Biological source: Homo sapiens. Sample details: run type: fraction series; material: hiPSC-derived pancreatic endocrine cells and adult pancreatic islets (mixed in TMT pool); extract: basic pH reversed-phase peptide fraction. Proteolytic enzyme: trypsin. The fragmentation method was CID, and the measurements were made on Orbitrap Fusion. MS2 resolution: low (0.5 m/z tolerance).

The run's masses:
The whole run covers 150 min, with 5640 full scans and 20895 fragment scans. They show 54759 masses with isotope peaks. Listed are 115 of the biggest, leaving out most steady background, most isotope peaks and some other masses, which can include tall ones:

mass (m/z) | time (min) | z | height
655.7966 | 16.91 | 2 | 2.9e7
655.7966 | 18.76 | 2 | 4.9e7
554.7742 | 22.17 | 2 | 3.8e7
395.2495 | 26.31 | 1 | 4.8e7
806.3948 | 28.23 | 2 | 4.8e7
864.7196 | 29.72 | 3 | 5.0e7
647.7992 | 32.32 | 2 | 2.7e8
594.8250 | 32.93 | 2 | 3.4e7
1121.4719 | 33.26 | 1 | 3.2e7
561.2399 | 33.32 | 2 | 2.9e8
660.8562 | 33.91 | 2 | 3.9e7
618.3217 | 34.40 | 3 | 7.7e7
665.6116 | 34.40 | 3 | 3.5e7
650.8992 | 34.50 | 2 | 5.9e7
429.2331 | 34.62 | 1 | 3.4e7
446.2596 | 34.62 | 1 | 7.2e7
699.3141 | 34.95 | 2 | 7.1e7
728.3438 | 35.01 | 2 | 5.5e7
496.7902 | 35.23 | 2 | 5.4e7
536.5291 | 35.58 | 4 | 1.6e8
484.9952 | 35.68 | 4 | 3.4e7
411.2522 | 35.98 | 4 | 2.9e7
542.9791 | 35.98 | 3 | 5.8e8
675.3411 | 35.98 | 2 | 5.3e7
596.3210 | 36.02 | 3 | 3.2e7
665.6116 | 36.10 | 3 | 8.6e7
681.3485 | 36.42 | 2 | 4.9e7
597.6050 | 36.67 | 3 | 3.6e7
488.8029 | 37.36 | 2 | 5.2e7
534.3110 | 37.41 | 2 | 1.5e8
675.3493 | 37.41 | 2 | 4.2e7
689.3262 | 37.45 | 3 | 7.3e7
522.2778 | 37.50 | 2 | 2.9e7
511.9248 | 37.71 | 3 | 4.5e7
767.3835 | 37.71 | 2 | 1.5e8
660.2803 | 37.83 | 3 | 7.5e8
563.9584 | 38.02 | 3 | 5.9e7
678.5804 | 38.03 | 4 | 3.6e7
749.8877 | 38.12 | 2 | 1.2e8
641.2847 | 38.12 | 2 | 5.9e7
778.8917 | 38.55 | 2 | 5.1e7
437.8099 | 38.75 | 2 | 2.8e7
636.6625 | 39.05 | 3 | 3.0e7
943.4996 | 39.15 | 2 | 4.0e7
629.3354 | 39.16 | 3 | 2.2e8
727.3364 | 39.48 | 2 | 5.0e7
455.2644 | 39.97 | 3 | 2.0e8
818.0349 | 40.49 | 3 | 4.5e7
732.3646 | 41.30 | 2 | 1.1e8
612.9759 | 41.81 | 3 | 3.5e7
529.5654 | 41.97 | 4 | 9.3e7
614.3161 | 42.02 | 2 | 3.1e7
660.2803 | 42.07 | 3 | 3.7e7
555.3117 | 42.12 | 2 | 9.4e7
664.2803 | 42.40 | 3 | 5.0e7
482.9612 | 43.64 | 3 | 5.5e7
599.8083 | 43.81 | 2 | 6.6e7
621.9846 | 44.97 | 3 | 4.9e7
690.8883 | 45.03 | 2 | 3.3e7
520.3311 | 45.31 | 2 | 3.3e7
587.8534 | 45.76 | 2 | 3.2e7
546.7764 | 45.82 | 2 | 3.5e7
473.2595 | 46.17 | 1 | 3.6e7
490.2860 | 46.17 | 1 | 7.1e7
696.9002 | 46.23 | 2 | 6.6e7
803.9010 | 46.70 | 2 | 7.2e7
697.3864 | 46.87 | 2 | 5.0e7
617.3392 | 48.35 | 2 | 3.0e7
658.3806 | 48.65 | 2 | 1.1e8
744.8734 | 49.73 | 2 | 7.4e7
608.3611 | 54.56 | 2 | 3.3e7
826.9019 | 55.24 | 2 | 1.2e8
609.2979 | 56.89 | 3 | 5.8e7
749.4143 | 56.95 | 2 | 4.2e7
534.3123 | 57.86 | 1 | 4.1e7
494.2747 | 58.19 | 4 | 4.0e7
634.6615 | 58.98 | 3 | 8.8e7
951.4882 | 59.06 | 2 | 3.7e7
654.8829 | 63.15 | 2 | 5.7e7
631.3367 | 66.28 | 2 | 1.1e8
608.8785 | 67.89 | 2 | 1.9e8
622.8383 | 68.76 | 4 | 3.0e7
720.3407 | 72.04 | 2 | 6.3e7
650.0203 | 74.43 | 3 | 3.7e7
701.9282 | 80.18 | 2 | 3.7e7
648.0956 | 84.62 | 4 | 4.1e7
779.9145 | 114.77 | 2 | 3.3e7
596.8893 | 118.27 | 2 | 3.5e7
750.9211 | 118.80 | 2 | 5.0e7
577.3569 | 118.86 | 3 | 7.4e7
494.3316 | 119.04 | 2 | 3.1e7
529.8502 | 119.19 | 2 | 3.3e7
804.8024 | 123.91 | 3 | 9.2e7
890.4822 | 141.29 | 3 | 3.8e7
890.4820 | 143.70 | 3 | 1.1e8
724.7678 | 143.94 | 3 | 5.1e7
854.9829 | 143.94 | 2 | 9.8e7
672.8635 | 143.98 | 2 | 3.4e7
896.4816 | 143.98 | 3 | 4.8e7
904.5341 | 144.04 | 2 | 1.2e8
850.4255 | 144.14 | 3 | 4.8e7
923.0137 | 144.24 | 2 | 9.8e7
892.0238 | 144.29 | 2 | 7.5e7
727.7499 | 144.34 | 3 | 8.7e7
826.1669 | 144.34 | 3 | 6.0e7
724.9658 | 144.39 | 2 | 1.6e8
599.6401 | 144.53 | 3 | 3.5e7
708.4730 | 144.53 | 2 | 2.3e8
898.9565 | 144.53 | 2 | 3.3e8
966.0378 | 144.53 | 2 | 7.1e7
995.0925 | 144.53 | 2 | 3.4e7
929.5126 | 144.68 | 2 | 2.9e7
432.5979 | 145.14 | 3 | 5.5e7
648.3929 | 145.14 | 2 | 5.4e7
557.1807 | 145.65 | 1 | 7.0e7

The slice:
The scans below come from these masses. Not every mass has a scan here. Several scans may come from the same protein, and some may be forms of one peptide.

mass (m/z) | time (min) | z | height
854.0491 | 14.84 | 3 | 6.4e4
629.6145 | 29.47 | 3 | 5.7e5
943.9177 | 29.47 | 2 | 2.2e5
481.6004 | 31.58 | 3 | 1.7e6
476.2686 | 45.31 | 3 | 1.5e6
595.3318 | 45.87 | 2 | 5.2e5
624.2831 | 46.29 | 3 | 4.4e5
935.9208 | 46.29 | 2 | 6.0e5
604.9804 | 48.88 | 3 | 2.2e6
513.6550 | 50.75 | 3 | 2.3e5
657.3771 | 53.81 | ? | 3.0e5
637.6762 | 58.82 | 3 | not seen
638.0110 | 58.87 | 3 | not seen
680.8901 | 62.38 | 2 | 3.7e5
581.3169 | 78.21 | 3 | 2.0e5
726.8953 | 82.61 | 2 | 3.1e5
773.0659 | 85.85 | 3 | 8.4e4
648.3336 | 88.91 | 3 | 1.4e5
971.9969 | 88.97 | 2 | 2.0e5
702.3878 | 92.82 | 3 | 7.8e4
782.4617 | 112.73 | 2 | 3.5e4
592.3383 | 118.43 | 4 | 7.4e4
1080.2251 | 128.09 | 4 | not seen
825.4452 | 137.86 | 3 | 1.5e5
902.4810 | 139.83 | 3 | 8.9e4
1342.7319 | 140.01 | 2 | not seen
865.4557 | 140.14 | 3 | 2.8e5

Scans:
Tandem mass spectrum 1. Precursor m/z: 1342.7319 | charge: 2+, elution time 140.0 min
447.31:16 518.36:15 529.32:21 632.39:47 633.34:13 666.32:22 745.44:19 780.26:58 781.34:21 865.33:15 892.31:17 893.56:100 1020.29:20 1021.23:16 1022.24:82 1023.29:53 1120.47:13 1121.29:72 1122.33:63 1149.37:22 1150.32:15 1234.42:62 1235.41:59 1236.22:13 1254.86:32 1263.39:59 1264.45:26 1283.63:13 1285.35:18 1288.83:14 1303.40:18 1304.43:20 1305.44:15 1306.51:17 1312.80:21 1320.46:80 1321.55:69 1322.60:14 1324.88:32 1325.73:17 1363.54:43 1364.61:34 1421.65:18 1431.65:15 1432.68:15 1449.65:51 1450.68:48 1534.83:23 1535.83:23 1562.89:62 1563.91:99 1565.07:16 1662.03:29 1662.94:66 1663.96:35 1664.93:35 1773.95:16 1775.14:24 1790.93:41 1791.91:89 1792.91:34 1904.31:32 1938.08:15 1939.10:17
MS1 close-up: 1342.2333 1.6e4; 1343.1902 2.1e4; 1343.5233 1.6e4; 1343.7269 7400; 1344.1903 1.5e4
What it could be:
1) (+229.16)-LGEHNIEVLEGNEQFINAAK(+229.16) via the M+1 peak, very strong, 98%
From: Serine protease 1 (PRSS1, P07477) (or a close relative)
Assigned peaks:
- b6, 893.56
- b14, 1791.91
- b7, 1022.24
- y10, 1320.46
- b8, 1121.29
- y10 isotope, 1321.55
- b8 isotope, 1122.33
- b9, 1234.42
- y12, 1562.89
- y9, 1263.39
- b9 isotope, 1235.41
- b5, 780.26
- b7 isotope, 1023.29
- y11, 1449.65
- y11 isotope, 1450.68
- y4, 632.39
- b10, 1363.54
- y14, 1790.93
- b10 isotope, 1364.61
- b14 isotope, 1792.91
- y13, 1662.03
- y9 isotope, 1264.45
- b12, 1534.83
- b12 isotope, 1535.83
- b4, 666.32
- y8, 1149.37
- b3, 529.32
- b5 isotope, 781.34
- y7, 1020.29
- y5, 745.44
- y6, 892.31
- y2, 447.31
- b14-H2O or y14-NH3, 1773.95
- y8 isotope, 1150.32
- a6, 865.33
- y11-H2O, 1431.65
- y11-H2O isotope, 1432.68
- y3, 518.36
- y4 isotope, 633.34

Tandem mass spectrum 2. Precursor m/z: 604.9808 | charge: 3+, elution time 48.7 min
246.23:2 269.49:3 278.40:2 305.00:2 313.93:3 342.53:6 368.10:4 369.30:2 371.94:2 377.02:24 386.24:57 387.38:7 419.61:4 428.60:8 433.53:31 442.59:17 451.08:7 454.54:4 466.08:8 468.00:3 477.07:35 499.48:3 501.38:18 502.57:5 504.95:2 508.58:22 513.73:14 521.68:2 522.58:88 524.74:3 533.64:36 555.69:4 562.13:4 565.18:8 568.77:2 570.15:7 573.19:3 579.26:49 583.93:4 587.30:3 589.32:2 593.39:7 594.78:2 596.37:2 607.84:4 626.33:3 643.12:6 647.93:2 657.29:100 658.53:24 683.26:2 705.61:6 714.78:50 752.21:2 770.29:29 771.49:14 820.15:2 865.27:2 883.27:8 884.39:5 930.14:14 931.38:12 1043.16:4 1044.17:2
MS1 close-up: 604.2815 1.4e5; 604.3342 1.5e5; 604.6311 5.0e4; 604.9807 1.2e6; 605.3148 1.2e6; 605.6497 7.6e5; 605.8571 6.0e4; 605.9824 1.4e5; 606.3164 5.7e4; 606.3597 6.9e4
What it could be:
1) (+229.16)-SHTAGSLC(+57.02)IGVDPNR, very strong, 99%
From: Carboxypeptidase A1 (CPA1, P15085)
Assigned peaks:
- y6, 657.29
- y9²⁺ or b8²⁺, 522.58
- y3, 386.24
- b12²⁺, 714.78
- b9²⁺, 579.26
- y7 or b6, 770.29
- y4, 501.38
- b7²⁺, 442.59
- y8, 930.14
- b7, 883.27
- y3 isotope, 387.38
- b7 isotope, 884.39
- y4 isotope, 502.57
- y3-H2O, 368.10
- b4, 626.33
- b5, 683.26
- y3-H2O isotope, 369.30

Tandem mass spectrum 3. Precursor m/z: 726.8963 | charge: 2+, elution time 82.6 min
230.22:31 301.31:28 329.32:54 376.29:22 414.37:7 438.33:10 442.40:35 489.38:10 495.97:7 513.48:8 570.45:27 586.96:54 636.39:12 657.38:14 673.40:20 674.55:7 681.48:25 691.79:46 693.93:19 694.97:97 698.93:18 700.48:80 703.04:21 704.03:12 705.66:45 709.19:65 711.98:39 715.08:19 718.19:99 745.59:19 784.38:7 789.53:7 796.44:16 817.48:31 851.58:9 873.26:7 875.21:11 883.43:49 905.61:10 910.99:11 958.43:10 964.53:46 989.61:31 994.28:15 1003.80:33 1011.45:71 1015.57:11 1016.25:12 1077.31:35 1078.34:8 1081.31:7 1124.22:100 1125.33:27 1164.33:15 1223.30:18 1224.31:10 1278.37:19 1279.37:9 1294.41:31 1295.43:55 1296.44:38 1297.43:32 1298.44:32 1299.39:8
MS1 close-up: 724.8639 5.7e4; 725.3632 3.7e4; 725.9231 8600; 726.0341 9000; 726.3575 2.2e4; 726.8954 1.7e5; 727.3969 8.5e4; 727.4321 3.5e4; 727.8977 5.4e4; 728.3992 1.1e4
What it could be:
1) (+229.16)-VIQSC(+57.02)FLSNR, very strong, 99%
From: Phosphatidylinositol 4-kinase alpha (PI4KA, P42356) (or a close relative)
Assigned peaks:
- prec-H2O²⁺, 718.19
- y8, 1011.45
- b1, 329.32
- y7, 883.43
- b6, 964.53
- b2 or y7²⁺, 442.40
- b5, 817.48
- a1, 301.31
- b3, 570.45
- y3, 376.29
- y6, 796.44
- b4, 657.38
- y5, 636.39
- y4, 489.38
- a5, 789.53
- a2, 414.37

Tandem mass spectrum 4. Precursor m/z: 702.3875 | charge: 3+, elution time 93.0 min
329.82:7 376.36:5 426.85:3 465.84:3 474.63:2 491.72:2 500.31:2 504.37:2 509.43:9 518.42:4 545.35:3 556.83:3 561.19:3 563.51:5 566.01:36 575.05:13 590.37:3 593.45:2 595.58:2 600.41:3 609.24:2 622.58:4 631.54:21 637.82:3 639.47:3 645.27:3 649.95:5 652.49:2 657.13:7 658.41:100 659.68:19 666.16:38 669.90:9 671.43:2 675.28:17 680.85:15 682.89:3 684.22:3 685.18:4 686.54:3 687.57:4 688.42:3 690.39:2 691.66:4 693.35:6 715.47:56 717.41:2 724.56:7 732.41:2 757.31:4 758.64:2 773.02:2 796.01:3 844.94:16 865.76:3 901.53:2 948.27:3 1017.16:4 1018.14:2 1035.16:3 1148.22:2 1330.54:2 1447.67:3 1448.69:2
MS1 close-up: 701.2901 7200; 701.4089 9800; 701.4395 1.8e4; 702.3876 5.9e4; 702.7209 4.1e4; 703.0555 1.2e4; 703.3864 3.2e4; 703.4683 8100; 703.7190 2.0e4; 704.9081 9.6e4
What it could be:
1) (+229.16)-ASEGASSESLLSVPGQK(+229.16), very strong, 99%
From: DmX-like protein 2 (DMXL2, Q8TDJ6)
Assigned peaks:
- y4, 658.41
- b13-H2O²⁺, 715.47
- b12-H2O²⁺, 666.16
- b10-H2O²⁺, 566.01
- b11²⁺, 631.54
- b12²⁺, 675.28
- b10²⁺, 575.05
- b9-H2O²⁺, 509.43
- b13²⁺, 724.56
- y4²⁺, 329.82
- y1, 376.36
- b9²⁺, 518.42
- y11²⁺, 687.57
- b5, 645.27
- b13, 1447.67
- b6, 732.41
- b14²⁺, 773.02
- y2, 504.37
- b13 isotope, 1448.69

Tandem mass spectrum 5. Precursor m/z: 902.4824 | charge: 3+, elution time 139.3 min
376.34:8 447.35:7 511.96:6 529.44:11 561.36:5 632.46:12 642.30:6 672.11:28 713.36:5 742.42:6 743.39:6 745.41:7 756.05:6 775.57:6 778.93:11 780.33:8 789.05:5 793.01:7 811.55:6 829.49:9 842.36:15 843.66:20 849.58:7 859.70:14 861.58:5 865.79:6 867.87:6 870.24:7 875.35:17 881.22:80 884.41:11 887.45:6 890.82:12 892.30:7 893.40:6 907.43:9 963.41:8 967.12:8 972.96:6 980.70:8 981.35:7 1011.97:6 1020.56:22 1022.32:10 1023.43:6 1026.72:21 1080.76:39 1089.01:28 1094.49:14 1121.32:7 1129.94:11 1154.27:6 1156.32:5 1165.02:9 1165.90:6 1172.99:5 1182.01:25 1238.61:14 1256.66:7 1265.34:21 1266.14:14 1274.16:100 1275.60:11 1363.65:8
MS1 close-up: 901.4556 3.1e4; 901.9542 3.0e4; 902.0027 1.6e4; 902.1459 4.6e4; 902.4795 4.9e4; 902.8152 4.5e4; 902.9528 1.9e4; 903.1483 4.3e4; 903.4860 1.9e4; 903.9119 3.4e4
What it could be: unknown

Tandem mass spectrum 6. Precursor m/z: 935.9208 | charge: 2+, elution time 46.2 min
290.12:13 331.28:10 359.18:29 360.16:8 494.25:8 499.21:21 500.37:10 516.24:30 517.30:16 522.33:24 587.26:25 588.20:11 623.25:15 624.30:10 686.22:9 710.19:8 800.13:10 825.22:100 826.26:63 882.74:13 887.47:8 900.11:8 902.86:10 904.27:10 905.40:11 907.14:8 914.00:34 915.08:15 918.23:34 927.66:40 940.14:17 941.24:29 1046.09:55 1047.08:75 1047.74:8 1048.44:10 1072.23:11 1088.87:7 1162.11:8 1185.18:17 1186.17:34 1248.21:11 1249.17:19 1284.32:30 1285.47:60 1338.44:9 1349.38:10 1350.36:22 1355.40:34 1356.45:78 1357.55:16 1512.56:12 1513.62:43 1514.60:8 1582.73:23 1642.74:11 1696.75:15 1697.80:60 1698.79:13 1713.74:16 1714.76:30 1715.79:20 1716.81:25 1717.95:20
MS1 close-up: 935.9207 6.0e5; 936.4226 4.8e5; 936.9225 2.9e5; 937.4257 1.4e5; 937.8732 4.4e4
What it could be:
1) (+229.16)-EYTSDDMNVAPEDR, very strong, 99%
From: Brefeldin A-inhibited guanine nucleotide-exchange protein 1 (ARFGEF1, Q9Y6D6)
Assigned peaks:
- b5, 825.22
- b5 isotope, 826.26
- y9, 1046.09
- prec-NH3²⁺, 927.66
- b10, 1355.40
- b9, 1284.32
- y4, 516.24
- b1, 359.18
- y5, 587.26
- b2, 522.33
- y4-NH3, 499.21
- b6, 940.14
- b8, 1185.18
- b13, 1696.75
- b3, 623.25
- y2, 290.12
- y13, 1512.56
- y11, 1248.21
- y5 isotope, 588.20
- y7, 800.13
- a1, 331.28
- y12, 1349.38
- b10-NH3, 1338.44
- y6, 686.22
- b4, 710.19
- b1 isotope, 360.16
- a2, 494.25

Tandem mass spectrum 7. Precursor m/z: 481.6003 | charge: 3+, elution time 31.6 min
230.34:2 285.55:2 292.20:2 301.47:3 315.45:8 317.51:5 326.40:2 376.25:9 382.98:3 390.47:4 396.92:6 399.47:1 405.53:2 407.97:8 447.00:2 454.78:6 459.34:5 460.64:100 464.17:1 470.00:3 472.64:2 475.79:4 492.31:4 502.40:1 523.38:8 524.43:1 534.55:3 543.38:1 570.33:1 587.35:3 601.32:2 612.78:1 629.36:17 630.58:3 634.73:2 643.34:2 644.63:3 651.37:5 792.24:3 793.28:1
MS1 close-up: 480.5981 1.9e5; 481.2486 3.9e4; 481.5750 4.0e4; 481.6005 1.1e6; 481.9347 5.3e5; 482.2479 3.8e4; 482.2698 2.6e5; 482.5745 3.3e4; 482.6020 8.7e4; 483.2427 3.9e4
What it could be:
1) (+229.16)-VYHYQM(+15.99)K(+229.16), very strong, 99%
From: Endothelial lipase (LIPG, Q9Y5X9)
Assigned peaks:
- b5²⁺, 460.64
- b3, 629.36
- y1, 376.25
- y4²⁺, 407.97
- y2, 523.38
- b4²⁺, 396.92
- y3, 651.37
- b2, 492.31
- y2 isotope, 524.43

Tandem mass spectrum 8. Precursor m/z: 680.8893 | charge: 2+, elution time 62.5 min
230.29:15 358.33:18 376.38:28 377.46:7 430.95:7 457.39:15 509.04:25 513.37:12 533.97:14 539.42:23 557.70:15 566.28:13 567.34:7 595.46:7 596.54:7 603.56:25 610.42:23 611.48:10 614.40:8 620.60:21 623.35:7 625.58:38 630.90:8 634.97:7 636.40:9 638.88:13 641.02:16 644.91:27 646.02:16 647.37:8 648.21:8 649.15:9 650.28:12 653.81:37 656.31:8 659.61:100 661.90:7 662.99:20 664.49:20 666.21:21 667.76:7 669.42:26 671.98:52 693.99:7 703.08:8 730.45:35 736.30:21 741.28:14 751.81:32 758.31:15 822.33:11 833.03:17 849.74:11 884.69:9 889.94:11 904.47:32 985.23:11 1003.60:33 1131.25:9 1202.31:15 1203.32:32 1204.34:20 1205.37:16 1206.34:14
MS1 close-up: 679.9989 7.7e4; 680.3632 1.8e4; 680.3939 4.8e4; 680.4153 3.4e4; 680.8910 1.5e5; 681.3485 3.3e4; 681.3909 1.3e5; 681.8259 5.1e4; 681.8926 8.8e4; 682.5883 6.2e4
What it could be:
1) (+229.16)-QVYMAYK(+229.16), very strong, 99%
From: Dihydropyrimidinase-related protein 1 (CRMP1, Q14194)
Assigned peaks:
- prec-H2O²⁺, 671.98
- y6, 1003.60
- y5, 904.47
- y1, 376.38
- y2, 539.42
- y3, 610.42
- b1, 358.33
- b2, 457.39
- y3 isotope, 611.48
- y1 isotope, 377.46

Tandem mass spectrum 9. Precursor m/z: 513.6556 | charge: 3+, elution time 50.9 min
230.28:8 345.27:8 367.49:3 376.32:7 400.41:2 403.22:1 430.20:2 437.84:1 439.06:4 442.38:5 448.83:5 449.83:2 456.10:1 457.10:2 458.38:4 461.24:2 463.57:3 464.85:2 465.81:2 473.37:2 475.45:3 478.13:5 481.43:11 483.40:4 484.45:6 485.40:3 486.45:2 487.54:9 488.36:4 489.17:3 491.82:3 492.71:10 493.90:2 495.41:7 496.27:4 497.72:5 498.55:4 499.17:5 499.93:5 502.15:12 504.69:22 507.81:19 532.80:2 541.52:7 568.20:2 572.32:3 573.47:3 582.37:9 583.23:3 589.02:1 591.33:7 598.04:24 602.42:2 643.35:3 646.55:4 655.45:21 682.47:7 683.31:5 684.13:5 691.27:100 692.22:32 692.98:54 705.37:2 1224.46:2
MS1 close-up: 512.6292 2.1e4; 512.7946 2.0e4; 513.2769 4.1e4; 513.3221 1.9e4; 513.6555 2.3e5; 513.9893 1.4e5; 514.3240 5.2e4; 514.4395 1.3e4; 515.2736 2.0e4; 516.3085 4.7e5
What it could be:
1) (+229.16)-DLNAYK(+229.16)K(+229.16), very strong, 99%
From: Sorting nexin-30 (SNX30, Q5VWJ9)
Assigned peaks:
- y6²⁺, 598.04
- prec-H2O³⁺, 507.81
- b6²⁺, 582.37
- b1, 345.27
- y1, 376.32
- y5²⁺, 541.52
- y4²⁺, 484.45
- y3²⁺, 448.83
- b2, 458.38
- b3, 572.32
- y2²⁺, 367.49
- b4, 643.35

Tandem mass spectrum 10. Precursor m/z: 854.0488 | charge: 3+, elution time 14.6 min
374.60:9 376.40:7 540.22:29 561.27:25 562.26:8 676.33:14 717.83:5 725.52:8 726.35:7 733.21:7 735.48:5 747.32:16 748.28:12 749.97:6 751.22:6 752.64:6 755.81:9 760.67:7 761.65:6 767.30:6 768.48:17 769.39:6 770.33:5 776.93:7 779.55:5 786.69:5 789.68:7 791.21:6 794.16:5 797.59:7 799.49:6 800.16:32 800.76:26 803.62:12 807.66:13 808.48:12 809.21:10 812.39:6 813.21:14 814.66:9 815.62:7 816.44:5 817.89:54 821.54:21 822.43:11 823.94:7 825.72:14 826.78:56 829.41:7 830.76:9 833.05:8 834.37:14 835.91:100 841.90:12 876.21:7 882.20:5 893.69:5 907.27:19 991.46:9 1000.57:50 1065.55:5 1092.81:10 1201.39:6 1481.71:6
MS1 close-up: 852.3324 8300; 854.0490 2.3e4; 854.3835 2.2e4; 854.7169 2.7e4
What it could be:
1) (+229.16)-C(+57.02)RSDSEDEC(+57.02)STQEADGQK(+229.16), strong, 90%
From: Phosphatidylinositol 4-kinase alpha (PI4KA, P42356) (or a close relative)
Assigned peaks:
- b15²⁺, 1000.57
- b7²⁺, 540.22
- y3, 561.27
- b13²⁺ or y14²⁺, 907.27
- y5, 747.32
- y4, 676.33
- b17²⁺, 1092.81
- b15-H2O²⁺, 991.46
- b4²⁺ or y5²⁺, 374.60
- y3 isotope, 562.26
- y6, 876.21
- y1, 376.40
- y11, 1481.71

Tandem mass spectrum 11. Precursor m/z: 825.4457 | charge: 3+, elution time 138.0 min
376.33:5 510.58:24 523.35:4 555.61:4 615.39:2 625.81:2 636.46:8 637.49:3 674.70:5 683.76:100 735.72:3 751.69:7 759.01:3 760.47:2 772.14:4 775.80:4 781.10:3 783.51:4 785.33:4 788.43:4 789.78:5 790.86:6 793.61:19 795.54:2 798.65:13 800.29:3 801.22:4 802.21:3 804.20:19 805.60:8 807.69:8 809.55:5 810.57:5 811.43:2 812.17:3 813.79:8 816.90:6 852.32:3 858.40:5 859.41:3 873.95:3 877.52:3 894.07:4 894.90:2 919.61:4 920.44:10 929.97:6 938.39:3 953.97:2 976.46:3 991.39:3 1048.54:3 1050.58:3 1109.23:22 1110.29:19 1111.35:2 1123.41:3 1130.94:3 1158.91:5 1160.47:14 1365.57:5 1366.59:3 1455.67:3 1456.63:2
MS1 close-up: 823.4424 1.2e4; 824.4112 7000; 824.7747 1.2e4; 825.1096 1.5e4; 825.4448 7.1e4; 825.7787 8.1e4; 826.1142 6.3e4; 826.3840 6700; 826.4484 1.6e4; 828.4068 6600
What it could be:
1) (+229.16)-FLK(+229.16)GDSSGDPC(+57.02)TDLFK(+229.16), very strong, 99%
From: TP53-regulated inhibitor of apoptosis 1 (TRIAP1, O43715)
Assigned peaks:
- b9²⁺, 683.76
- b5²⁺, 510.58
- b13²⁺, 920.44
- y3, 636.46
- y2, 523.35
- b11²⁺, 812.17
- y11, 1455.67
- y3 isotope, 637.49
- y11 isotope, 1456.63

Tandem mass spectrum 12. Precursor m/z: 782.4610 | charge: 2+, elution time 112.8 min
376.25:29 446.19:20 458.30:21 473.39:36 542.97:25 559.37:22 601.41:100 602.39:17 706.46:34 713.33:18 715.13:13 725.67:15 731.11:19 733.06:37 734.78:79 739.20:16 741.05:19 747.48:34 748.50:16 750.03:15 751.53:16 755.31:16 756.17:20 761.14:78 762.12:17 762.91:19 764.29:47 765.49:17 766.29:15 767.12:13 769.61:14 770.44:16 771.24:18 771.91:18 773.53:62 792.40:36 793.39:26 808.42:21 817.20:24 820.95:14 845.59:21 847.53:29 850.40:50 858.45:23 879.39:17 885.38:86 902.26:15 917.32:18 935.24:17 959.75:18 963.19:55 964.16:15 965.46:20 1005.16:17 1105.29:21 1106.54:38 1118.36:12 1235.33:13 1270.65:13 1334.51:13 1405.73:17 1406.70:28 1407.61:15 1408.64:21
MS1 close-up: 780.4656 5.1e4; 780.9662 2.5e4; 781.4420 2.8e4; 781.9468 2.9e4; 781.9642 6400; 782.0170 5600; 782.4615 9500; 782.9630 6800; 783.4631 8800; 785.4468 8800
What it could be:
1) (+229.16)-SELFSGLPQK(+229.16), very strong, 99%
From: Probable arginine--tRNA ligase, mitochondrial (RARS2, Q5T160)
Assigned peaks:
- y3, 601.41
- prec-H2O²⁺, 773.53
- b6, 850.40
- b4, 706.46
- y1, 376.25
- y6, 858.45
- b3, 559.37
- b2, 446.19
- y3 isotope, 602.39

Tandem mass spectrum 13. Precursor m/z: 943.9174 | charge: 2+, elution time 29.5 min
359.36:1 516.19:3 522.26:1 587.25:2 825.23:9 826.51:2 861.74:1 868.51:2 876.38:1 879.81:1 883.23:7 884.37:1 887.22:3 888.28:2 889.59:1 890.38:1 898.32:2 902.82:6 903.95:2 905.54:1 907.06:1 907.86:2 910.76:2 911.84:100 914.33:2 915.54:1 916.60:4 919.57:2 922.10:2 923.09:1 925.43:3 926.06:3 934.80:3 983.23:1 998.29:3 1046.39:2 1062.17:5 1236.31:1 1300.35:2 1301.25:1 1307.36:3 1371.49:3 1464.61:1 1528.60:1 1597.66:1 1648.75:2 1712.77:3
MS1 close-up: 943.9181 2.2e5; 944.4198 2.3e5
Relative to scan 6, this peptide measures about 15.99 Da heavier. The peaks in common include that scan's b5 and y4. Shifted by that mass: scan 6's b9 to 1300.35, b10 to 1371.49, b13 to 1712.77, y9 to 1062.17.
What it could be:
1) (+229.16)-EYTSDDM(+15.99)NVAPEDR, strong, 90%
From: Brefeldin A-inhibited guanine nucleotide-exchange protein 1 (ARFGEF1, Q9Y6D6)
Assigned peaks:
- b5, 825.23
- y9, 1062.17
- b13, 1712.77
- b10, 1371.49
- y4, 516.19
- prec-H2O²⁺, 934.80
- b9, 1300.35
- b6-H2O, 922.10
- b6-H2O isotope, 923.09
- b9 isotope, 1301.25

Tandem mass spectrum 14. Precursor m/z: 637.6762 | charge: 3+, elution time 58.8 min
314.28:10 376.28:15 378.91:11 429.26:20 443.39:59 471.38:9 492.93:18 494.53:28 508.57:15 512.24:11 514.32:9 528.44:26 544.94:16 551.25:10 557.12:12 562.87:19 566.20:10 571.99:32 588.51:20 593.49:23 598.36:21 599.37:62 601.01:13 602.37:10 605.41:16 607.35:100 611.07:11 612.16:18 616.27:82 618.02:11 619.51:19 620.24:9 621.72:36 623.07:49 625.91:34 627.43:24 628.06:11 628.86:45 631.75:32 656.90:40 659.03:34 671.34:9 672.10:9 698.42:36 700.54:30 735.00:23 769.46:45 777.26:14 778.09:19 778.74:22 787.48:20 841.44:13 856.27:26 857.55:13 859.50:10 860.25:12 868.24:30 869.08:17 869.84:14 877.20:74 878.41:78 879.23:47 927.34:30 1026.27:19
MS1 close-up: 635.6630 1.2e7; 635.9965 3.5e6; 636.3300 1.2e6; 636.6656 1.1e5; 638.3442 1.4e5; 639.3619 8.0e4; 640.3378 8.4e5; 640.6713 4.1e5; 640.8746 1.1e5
What it could be:
1) (+229.16)-QIREEVASAVSSSYR, very strong, 99%
From: Microtubule-associated protein 6 (MAP6, Q96JE9)
Assigned peaks:
- b9²⁺, 607.35
- y5, 599.37
- a2 or b5²⁺, 443.39
- y7, 769.46
- b10²⁺, 656.90
- y6, 698.42
- b8²⁺, 571.99
- prec-H2O³⁺, 631.75
- b11²⁺, 700.54
- b7²⁺, 528.44
- b3, 627.43
- b13²⁺, 787.48
- b8-H2O²⁺, 562.87
- b6²⁺, 492.93
- a5, 857.55
- b4²⁺, 378.91
- y4, 512.24
- b3²⁺, 314.28
- b2, 471.38

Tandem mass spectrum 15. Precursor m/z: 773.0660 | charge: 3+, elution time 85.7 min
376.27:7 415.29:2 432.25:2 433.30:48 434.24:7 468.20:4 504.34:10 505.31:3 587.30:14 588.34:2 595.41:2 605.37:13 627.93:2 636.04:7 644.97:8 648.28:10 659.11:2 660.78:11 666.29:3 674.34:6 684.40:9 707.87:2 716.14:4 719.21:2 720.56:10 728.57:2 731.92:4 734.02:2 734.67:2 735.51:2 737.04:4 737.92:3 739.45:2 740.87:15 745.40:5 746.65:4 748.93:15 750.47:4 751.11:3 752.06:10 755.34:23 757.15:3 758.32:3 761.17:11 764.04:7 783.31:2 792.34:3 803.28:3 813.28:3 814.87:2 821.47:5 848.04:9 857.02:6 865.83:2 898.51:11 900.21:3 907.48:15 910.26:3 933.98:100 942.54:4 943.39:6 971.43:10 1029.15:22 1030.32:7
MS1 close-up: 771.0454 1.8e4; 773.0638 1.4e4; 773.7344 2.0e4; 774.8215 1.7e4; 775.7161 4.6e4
What it could be:
1) (+229.16)-DLEPESEPQLESETAGK(+229.16), very strong, 99%
From: Epidermal growth factor receptor kinase substrate 8-like protein 1 (EPS8L1, Q8TE68)
Assigned peaks:
- b15-H2O²⁺, 933.98
- y2, 433.30
- b14²⁺, 907.48
- b11²⁺, 748.93
- b3, 587.30
- y4, 605.37
- b14-H2O²⁺, 898.51
- y3, 504.34
- b16²⁺, 971.43
- b4, 684.40
- b13-H2O²⁺, 848.04
- y10²⁺, 644.97
- y1, 376.27
- y2 isotope, 434.24
- y6, 821.47
- b12²⁺, 792.34
- y3 isotope, 505.31
- y2-H2O, 415.29

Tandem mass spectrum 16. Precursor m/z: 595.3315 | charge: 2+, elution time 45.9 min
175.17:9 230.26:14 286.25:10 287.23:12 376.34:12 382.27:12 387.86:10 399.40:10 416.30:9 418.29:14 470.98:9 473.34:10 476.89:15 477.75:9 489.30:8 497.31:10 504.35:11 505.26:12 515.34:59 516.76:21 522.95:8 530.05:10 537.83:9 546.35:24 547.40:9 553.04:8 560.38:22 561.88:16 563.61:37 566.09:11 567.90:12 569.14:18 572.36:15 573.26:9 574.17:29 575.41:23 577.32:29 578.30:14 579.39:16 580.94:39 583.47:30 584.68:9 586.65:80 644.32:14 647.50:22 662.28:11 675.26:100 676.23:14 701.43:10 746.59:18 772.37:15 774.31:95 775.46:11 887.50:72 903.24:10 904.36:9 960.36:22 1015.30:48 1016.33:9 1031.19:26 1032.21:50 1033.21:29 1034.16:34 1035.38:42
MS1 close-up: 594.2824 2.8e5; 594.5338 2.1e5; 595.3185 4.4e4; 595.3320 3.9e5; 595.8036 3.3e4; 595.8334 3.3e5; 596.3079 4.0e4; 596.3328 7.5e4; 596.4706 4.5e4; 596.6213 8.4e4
What it could be:
1) (+229.16)-GMQEVLQR, very strong, 99%
From: Tetratricopeptide repeat protein 7B (TTC7B, Q86TV6)
Assigned peaks:
- b4, 675.26
- b5, 774.31
- prec-H2O²⁺, 586.65
- b6, 887.50
- y4, 515.34
- b7, 1015.30
- b3, 546.35
- y6, 772.37
- b2, 418.29
- b4 isotope, 676.23
- y5, 644.32
- b1, 287.23
- b5 isotope, 775.46
- b7 isotope, 1016.33
- y3, 416.30
- b3 isotope, 547.40
- y1, 175.17

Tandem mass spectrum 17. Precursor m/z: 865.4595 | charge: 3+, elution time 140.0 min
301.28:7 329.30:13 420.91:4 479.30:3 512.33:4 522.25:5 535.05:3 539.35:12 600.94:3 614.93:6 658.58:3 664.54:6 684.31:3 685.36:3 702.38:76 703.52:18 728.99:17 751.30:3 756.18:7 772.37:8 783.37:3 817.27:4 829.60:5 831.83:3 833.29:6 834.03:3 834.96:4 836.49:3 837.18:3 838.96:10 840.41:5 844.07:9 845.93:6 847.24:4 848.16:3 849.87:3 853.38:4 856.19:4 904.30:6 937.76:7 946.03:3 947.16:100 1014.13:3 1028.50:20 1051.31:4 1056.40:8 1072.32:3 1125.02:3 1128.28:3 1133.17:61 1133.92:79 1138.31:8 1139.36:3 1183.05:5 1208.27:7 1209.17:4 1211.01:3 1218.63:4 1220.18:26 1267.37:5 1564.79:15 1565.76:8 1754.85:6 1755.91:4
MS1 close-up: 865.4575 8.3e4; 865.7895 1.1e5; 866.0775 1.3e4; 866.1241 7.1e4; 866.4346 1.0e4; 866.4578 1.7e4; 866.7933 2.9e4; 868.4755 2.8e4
What it could be:
1) (+229.16)-VPGK(+229.16)PMC(+57.02)VESFSDYPPLGR, very strong, 99%
From: Elongation factor 1-alpha 1 (EEF1A1, P68104) (or a close relative)
Assigned peaks:
- b13²⁺, 947.16
- y18²⁺, 1133.92
- y6, 702.38
- b14²⁺, 1028.50
- y6 isotope, 703.52
- b9²⁺, 728.99
- b1, 329.30
- y5, 539.35
- b10²⁺, 772.37
- a1, 301.28
- b5, 937.76
- y15, 1754.85
- b7²⁺, 614.93
- b8²⁺, 664.54
- b11²⁺, 845.93
- y14²⁺, 829.60
- y15 isotope, 1755.91
- b4²⁺, 420.91
- y6-NH3, 685.36
- b6²⁺, 535.05

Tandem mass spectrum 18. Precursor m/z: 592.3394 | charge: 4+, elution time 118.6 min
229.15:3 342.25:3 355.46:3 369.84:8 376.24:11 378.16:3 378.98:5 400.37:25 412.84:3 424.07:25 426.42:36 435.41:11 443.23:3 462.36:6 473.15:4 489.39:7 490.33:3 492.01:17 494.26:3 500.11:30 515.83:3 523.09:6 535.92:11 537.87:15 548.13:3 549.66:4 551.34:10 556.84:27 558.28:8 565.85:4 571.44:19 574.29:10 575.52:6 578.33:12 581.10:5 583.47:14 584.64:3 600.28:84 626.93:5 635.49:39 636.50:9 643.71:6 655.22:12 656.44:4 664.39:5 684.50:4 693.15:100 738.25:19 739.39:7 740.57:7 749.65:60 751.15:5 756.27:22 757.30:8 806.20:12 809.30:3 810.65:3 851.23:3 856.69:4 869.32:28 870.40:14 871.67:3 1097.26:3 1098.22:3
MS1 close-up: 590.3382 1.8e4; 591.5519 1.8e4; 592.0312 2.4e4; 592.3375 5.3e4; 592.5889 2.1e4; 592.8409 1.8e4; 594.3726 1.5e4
What it could be:
1) (+229.16)-YYVTIIDAPGHRDFIK(+229.16), very strong, 99%
From: Elongation factor 1-alpha 1 (EEF1A1, P68104) (or a close relative)
Assigned peaks:
- y10²⁺, 693.15
- y8²⁺, 600.28
- y11²⁺, 749.65
- y9²⁺, 635.49
- y11³⁺, 500.11
- b5, 869.32
- y9³⁺, 424.07
- y8³⁺, 400.37
- b4, 756.27
- y13³⁺, 571.44
- b4-H2O, 738.25
- y12³⁺, 537.87
- b5 isotope, 870.40
- b3, 655.22
- y12²⁺, 806.20
- b5²⁺, 435.41
- y1, 376.24
- y7²⁺, 551.34
- b4 isotope, 757.30
- b4-H2O isotope, 739.39
- y2, 489.39

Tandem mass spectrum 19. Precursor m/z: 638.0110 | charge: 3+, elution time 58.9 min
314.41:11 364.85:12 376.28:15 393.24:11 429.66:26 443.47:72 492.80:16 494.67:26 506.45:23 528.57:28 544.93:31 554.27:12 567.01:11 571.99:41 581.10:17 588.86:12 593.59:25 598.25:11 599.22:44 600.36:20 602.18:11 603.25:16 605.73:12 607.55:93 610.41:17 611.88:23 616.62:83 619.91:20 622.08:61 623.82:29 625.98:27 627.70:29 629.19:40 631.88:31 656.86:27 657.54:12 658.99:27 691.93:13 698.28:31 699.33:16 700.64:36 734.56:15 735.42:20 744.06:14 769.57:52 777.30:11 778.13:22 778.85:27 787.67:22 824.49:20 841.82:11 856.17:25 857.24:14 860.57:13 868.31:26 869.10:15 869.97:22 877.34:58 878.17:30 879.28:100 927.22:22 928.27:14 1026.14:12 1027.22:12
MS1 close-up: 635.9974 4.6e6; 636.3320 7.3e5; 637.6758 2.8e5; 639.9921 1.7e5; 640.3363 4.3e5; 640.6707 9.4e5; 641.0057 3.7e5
What it could be:
1) (+229.16)-QIREEVASAVSSSYR via the M+1 peak, very strong, 99%
From: Microtubule-associated protein 6 (MAP6, Q96JE9)
Assigned peaks:
- b9²⁺, 607.55
- b5²⁺ or a2, 443.47
- y7, 769.57
- y5, 599.22
- b8²⁺, 571.99
- b11²⁺, 700.64
- prec-H2O³⁺, 631.88
- y6, 698.28
- b7²⁺, 528.57
- b10²⁺, 656.86
- b13²⁺, 787.67
- y5 isotope, 600.36
- b3-NH3, 610.41
- b6²⁺, 492.80
- y6 isotope, 699.33
- b12²⁺, 744.06
- b3²⁺, 314.41

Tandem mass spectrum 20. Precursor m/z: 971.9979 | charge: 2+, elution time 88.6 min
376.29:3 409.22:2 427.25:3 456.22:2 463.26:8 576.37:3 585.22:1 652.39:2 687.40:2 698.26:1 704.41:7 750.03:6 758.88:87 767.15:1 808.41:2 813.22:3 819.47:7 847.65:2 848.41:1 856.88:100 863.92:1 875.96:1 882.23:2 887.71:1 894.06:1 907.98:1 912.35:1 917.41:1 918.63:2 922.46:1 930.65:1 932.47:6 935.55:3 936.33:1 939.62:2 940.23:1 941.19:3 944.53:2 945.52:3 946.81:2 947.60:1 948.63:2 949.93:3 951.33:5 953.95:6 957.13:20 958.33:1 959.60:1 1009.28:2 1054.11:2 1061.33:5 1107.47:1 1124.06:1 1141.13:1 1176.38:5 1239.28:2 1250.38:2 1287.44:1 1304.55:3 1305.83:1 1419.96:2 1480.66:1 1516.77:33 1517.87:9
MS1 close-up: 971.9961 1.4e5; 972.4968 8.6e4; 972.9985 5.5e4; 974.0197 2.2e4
What it could be:
1) TEPVPDQDELDQLSK(+229.16), very strong, 99%
From: Carboxypeptidase A1 (CPA1, P15085)
Assigned peaks:
- y13²⁺, 856.88
- y11²⁺, 758.88
- y11, 1516.77
- y11 isotope, 1517.87
- y2, 463.26
- y4, 704.41
- y5, 819.47
- y6, 932.47
- y1, 376.29
- y9, 1304.55
- y3, 576.37
- b4, 427.25

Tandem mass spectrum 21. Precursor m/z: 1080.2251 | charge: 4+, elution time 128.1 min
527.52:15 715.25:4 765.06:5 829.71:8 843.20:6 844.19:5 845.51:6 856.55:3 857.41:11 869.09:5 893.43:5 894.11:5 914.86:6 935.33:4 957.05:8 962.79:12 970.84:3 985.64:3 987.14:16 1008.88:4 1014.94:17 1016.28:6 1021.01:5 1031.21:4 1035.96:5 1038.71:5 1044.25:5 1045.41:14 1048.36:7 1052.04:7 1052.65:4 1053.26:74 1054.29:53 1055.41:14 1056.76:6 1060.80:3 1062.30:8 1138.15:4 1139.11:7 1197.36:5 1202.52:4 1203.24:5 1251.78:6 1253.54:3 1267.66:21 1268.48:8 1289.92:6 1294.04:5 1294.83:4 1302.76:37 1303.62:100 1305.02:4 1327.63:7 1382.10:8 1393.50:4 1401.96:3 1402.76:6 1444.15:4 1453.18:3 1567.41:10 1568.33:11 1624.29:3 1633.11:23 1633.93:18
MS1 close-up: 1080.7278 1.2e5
What it could be:
1) (+229.16)-HTEDREEGMDVEEGEMGDEEAPTTC(+57.02)SIPIDYNLYR via the M+1 peak, strong, 85%
From: THO complex subunit 1 (THOC1, Q96FV9)
Assigned peaks:
- y8, 1053.26
- y8 isotope, 1054.29
- b21²⁺, 1302.76
- b27²⁺, 1633.11
- b20²⁺, 1267.66
- b15²⁺, 987.14
- y8²⁺, 527.52
- y14²⁺, 857.41
- b26-H2O²⁺ or y27²⁺, 1567.41
- b12²⁺, 829.71
- y16²⁺, 957.05
- b19²⁺, 1203.24
- y10, 1253.54

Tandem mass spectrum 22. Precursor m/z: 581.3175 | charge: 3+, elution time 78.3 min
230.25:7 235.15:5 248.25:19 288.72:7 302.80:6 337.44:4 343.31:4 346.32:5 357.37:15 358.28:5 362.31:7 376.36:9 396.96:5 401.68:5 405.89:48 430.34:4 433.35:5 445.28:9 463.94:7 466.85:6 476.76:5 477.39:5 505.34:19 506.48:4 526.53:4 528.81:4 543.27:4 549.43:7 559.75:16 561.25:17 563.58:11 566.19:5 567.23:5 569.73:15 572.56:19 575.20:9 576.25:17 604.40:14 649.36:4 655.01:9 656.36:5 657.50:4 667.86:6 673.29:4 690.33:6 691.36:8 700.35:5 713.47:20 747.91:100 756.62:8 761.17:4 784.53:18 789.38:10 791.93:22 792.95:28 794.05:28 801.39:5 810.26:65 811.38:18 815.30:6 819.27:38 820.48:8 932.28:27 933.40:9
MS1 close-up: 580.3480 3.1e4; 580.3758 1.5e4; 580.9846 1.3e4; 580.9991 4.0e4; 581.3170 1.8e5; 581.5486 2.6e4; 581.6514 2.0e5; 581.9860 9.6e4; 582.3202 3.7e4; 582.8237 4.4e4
What it could be:
1) (+229.16)-QFVSQLPHMQAAR, very strong, 99%
From: Vacuolar protein sorting-associated protein 33A (VPS33A, Q96AX1)
Assigned peaks:
- y7, 810.26
- y7²⁺, 405.89
- b5, 819.27
- y6 or b10²⁺, 713.47
- b2, 505.34
- b12²⁺, 784.53
- y7 isotope, 811.38
- y5, 576.25
- y6²⁺, 357.37
- y10²⁺, 569.73
- b3, 604.40
- y4, 445.28
- b4, 691.36
- b6²⁺, 466.85
- b5-H2O, 801.39
- a2, 477.39
- b9²⁺, 649.36

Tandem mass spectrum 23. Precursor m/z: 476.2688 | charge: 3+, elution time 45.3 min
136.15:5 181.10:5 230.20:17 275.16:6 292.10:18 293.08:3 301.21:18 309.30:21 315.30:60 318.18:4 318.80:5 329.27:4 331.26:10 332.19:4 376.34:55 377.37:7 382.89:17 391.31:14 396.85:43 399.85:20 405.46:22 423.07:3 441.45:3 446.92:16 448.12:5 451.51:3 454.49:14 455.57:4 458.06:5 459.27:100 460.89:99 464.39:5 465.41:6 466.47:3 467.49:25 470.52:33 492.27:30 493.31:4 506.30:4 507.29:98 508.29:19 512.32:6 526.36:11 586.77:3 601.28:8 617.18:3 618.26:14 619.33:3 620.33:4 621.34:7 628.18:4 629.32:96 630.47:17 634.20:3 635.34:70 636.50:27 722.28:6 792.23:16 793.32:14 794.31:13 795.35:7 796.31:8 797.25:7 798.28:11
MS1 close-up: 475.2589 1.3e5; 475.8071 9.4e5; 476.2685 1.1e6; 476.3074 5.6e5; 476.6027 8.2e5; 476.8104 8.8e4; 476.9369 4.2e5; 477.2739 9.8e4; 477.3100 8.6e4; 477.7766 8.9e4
Against scan 7, this peptide measures about 15.99 Da lighter. Shared peaks include scan 7's b2, b3, b4²⁺, b5²⁺ and y1. Moved by the same mass, divided by the ion's charge: scan 7's y2 to 507.29, y3 to 635.34, y4²⁺ to 399.85.
What it could be:
1) (+229.16)-VYHYQMK(+229.16), very strong, 99%
From: Endothelial lipase (LIPG, Q9Y5X9)
Assigned peaks:
- b5²⁺, 460.89
- y2, 507.29
- b3, 629.32
- y3, 635.34
- b3²⁺, 315.30
- y1, 376.34
- b4²⁺, 396.85
- prec-H2O³⁺, 470.52
- b2, 492.27
- y3 isotope, 636.50
- y4²⁺, 399.85
- y2 isotope, 508.29
- a1, 301.21
- b3 isotope, 630.47
- y3-NH3, 618.26
- b6²⁺, 526.36
- y4, 798.28
- a3, 601.28
- y1 isotope, 377.37
- immonium Y, 136.15
- b2 isotope, 493.31
- b1, 329.27
- y3²⁺, 318.18
- y3-NH3 isotope, 619.33

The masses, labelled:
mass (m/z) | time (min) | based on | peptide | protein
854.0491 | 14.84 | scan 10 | (+229.16)-C(+57.02)RSDSEDEC(+57.02)STQEADGQK(+229.16) | PI4KA (or a close relative)
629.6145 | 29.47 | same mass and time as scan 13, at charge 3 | (+229.16)-EYTSDDM(+15.99)NVAPEDR | ARFGEF1
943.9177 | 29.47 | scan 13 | (+229.16)-EYTSDDM(+15.99)NVAPEDR | ARFGEF1
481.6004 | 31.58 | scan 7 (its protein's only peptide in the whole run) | (+229.16)-VYHYQM(+15.99)K(+229.16) | LIPG (rests on one peptide)
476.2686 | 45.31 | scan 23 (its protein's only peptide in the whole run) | (+229.16)-VYHYQMK(+229.16) | LIPG (rests on one peptide)
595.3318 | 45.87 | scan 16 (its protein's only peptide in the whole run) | (+229.16)-GMQEVLQR | TTC7B (rests on one peptide)
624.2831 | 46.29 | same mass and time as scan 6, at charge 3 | (+229.16)-EYTSDDMNVAPEDR | ARFGEF1
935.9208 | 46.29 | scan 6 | (+229.16)-EYTSDDMNVAPEDR | ARFGEF1
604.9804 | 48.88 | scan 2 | (+229.16)-SHTAGSLC(+57.02)IGVDPNR | CPA1
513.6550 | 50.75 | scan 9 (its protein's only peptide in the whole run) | (+229.16)-DLNAYK(+229.16)K(+229.16) | SNX30 (rests on one peptide)
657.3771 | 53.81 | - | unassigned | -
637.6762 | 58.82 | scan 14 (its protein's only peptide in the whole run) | (+229.16)-QIREEVASAVSSSYR | MAP6 (rests on one peptide)
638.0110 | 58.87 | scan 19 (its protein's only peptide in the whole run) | (+229.16)-QIREEVASAVSSSYR via the M+1 peak | MAP6 (rests on one peptide)
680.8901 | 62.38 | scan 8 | (+229.16)-QVYMAYK(+229.16) | CRMP1
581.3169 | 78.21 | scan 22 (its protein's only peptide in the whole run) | (+229.16)-QFVSQLPHMQAAR | VPS33A (rests on one peptide)
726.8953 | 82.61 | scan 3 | (+229.16)-VIQSC(+57.02)FLSNR | PI4KA (or a close relative)
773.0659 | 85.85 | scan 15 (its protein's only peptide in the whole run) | (+229.16)-DLEPESEPQLESETAGK(+229.16) | EPS8L1 (rests on one peptide)
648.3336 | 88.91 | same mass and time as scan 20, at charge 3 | TEPVPDQDELDQLSK(+229.16) | CPA1
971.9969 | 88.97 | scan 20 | TEPVPDQDELDQLSK(+229.16) | CPA1
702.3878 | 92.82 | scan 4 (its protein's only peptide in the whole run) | (+229.16)-ASEGASSESLLSVPGQK(+229.16) | DMXL2 (rests on one peptide)
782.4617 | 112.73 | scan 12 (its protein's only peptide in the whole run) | (+229.16)-SELFSGLPQK(+229.16) | RARS2 (rests on one peptide)
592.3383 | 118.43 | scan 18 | (+229.16)-YYVTIIDAPGHRDFIK(+229.16) | EEF1A1 (or a close relative)
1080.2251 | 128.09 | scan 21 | (+229.16)-HTEDREEGMDVEEGEMGDEEAPTTC(+57.02)SIPIDYNLYR via the M+1 peak | THOC1
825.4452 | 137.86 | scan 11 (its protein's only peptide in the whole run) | (+229.16)-FLK(+229.16)GDSSGDPC(+57.02)TDLFK(+229.16) | TRIAP1 (rests on one peptide)
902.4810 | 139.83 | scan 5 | unassigned | -
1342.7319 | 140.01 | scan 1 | (+229.16)-LGEHNIEVLEGNEQFINAAK(+229.16) via the M+1 peak | PRSS1 (or a close relative)
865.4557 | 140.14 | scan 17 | (+229.16)-VPGK(+229.16)PMC(+57.02)VESFSDYPPLGR | EEF1A1 (or a close relative)

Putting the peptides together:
- Scans 2 and 20: 2 peptides of Carboxypeptidase A1 (CPA1, P15085). These scans cover residues 241-255 and 320-334 of its 419 residues.
- Scans 3 and 10: 2 peptides of Phosphatidylinositol 4-kinase alpha (PI4KA, P42356). These scans cover residues 1824-1841 and 2077-2086 of its 2102 residues. Each could also come from a close relative.
- Scans 17 and 18: 2 peptides of Elongation factor 1-alpha 1 (EEF1A1, P68104). These scans cover residues 85-100 and 405-423 of its 462 residues. Each could also come from a close relative.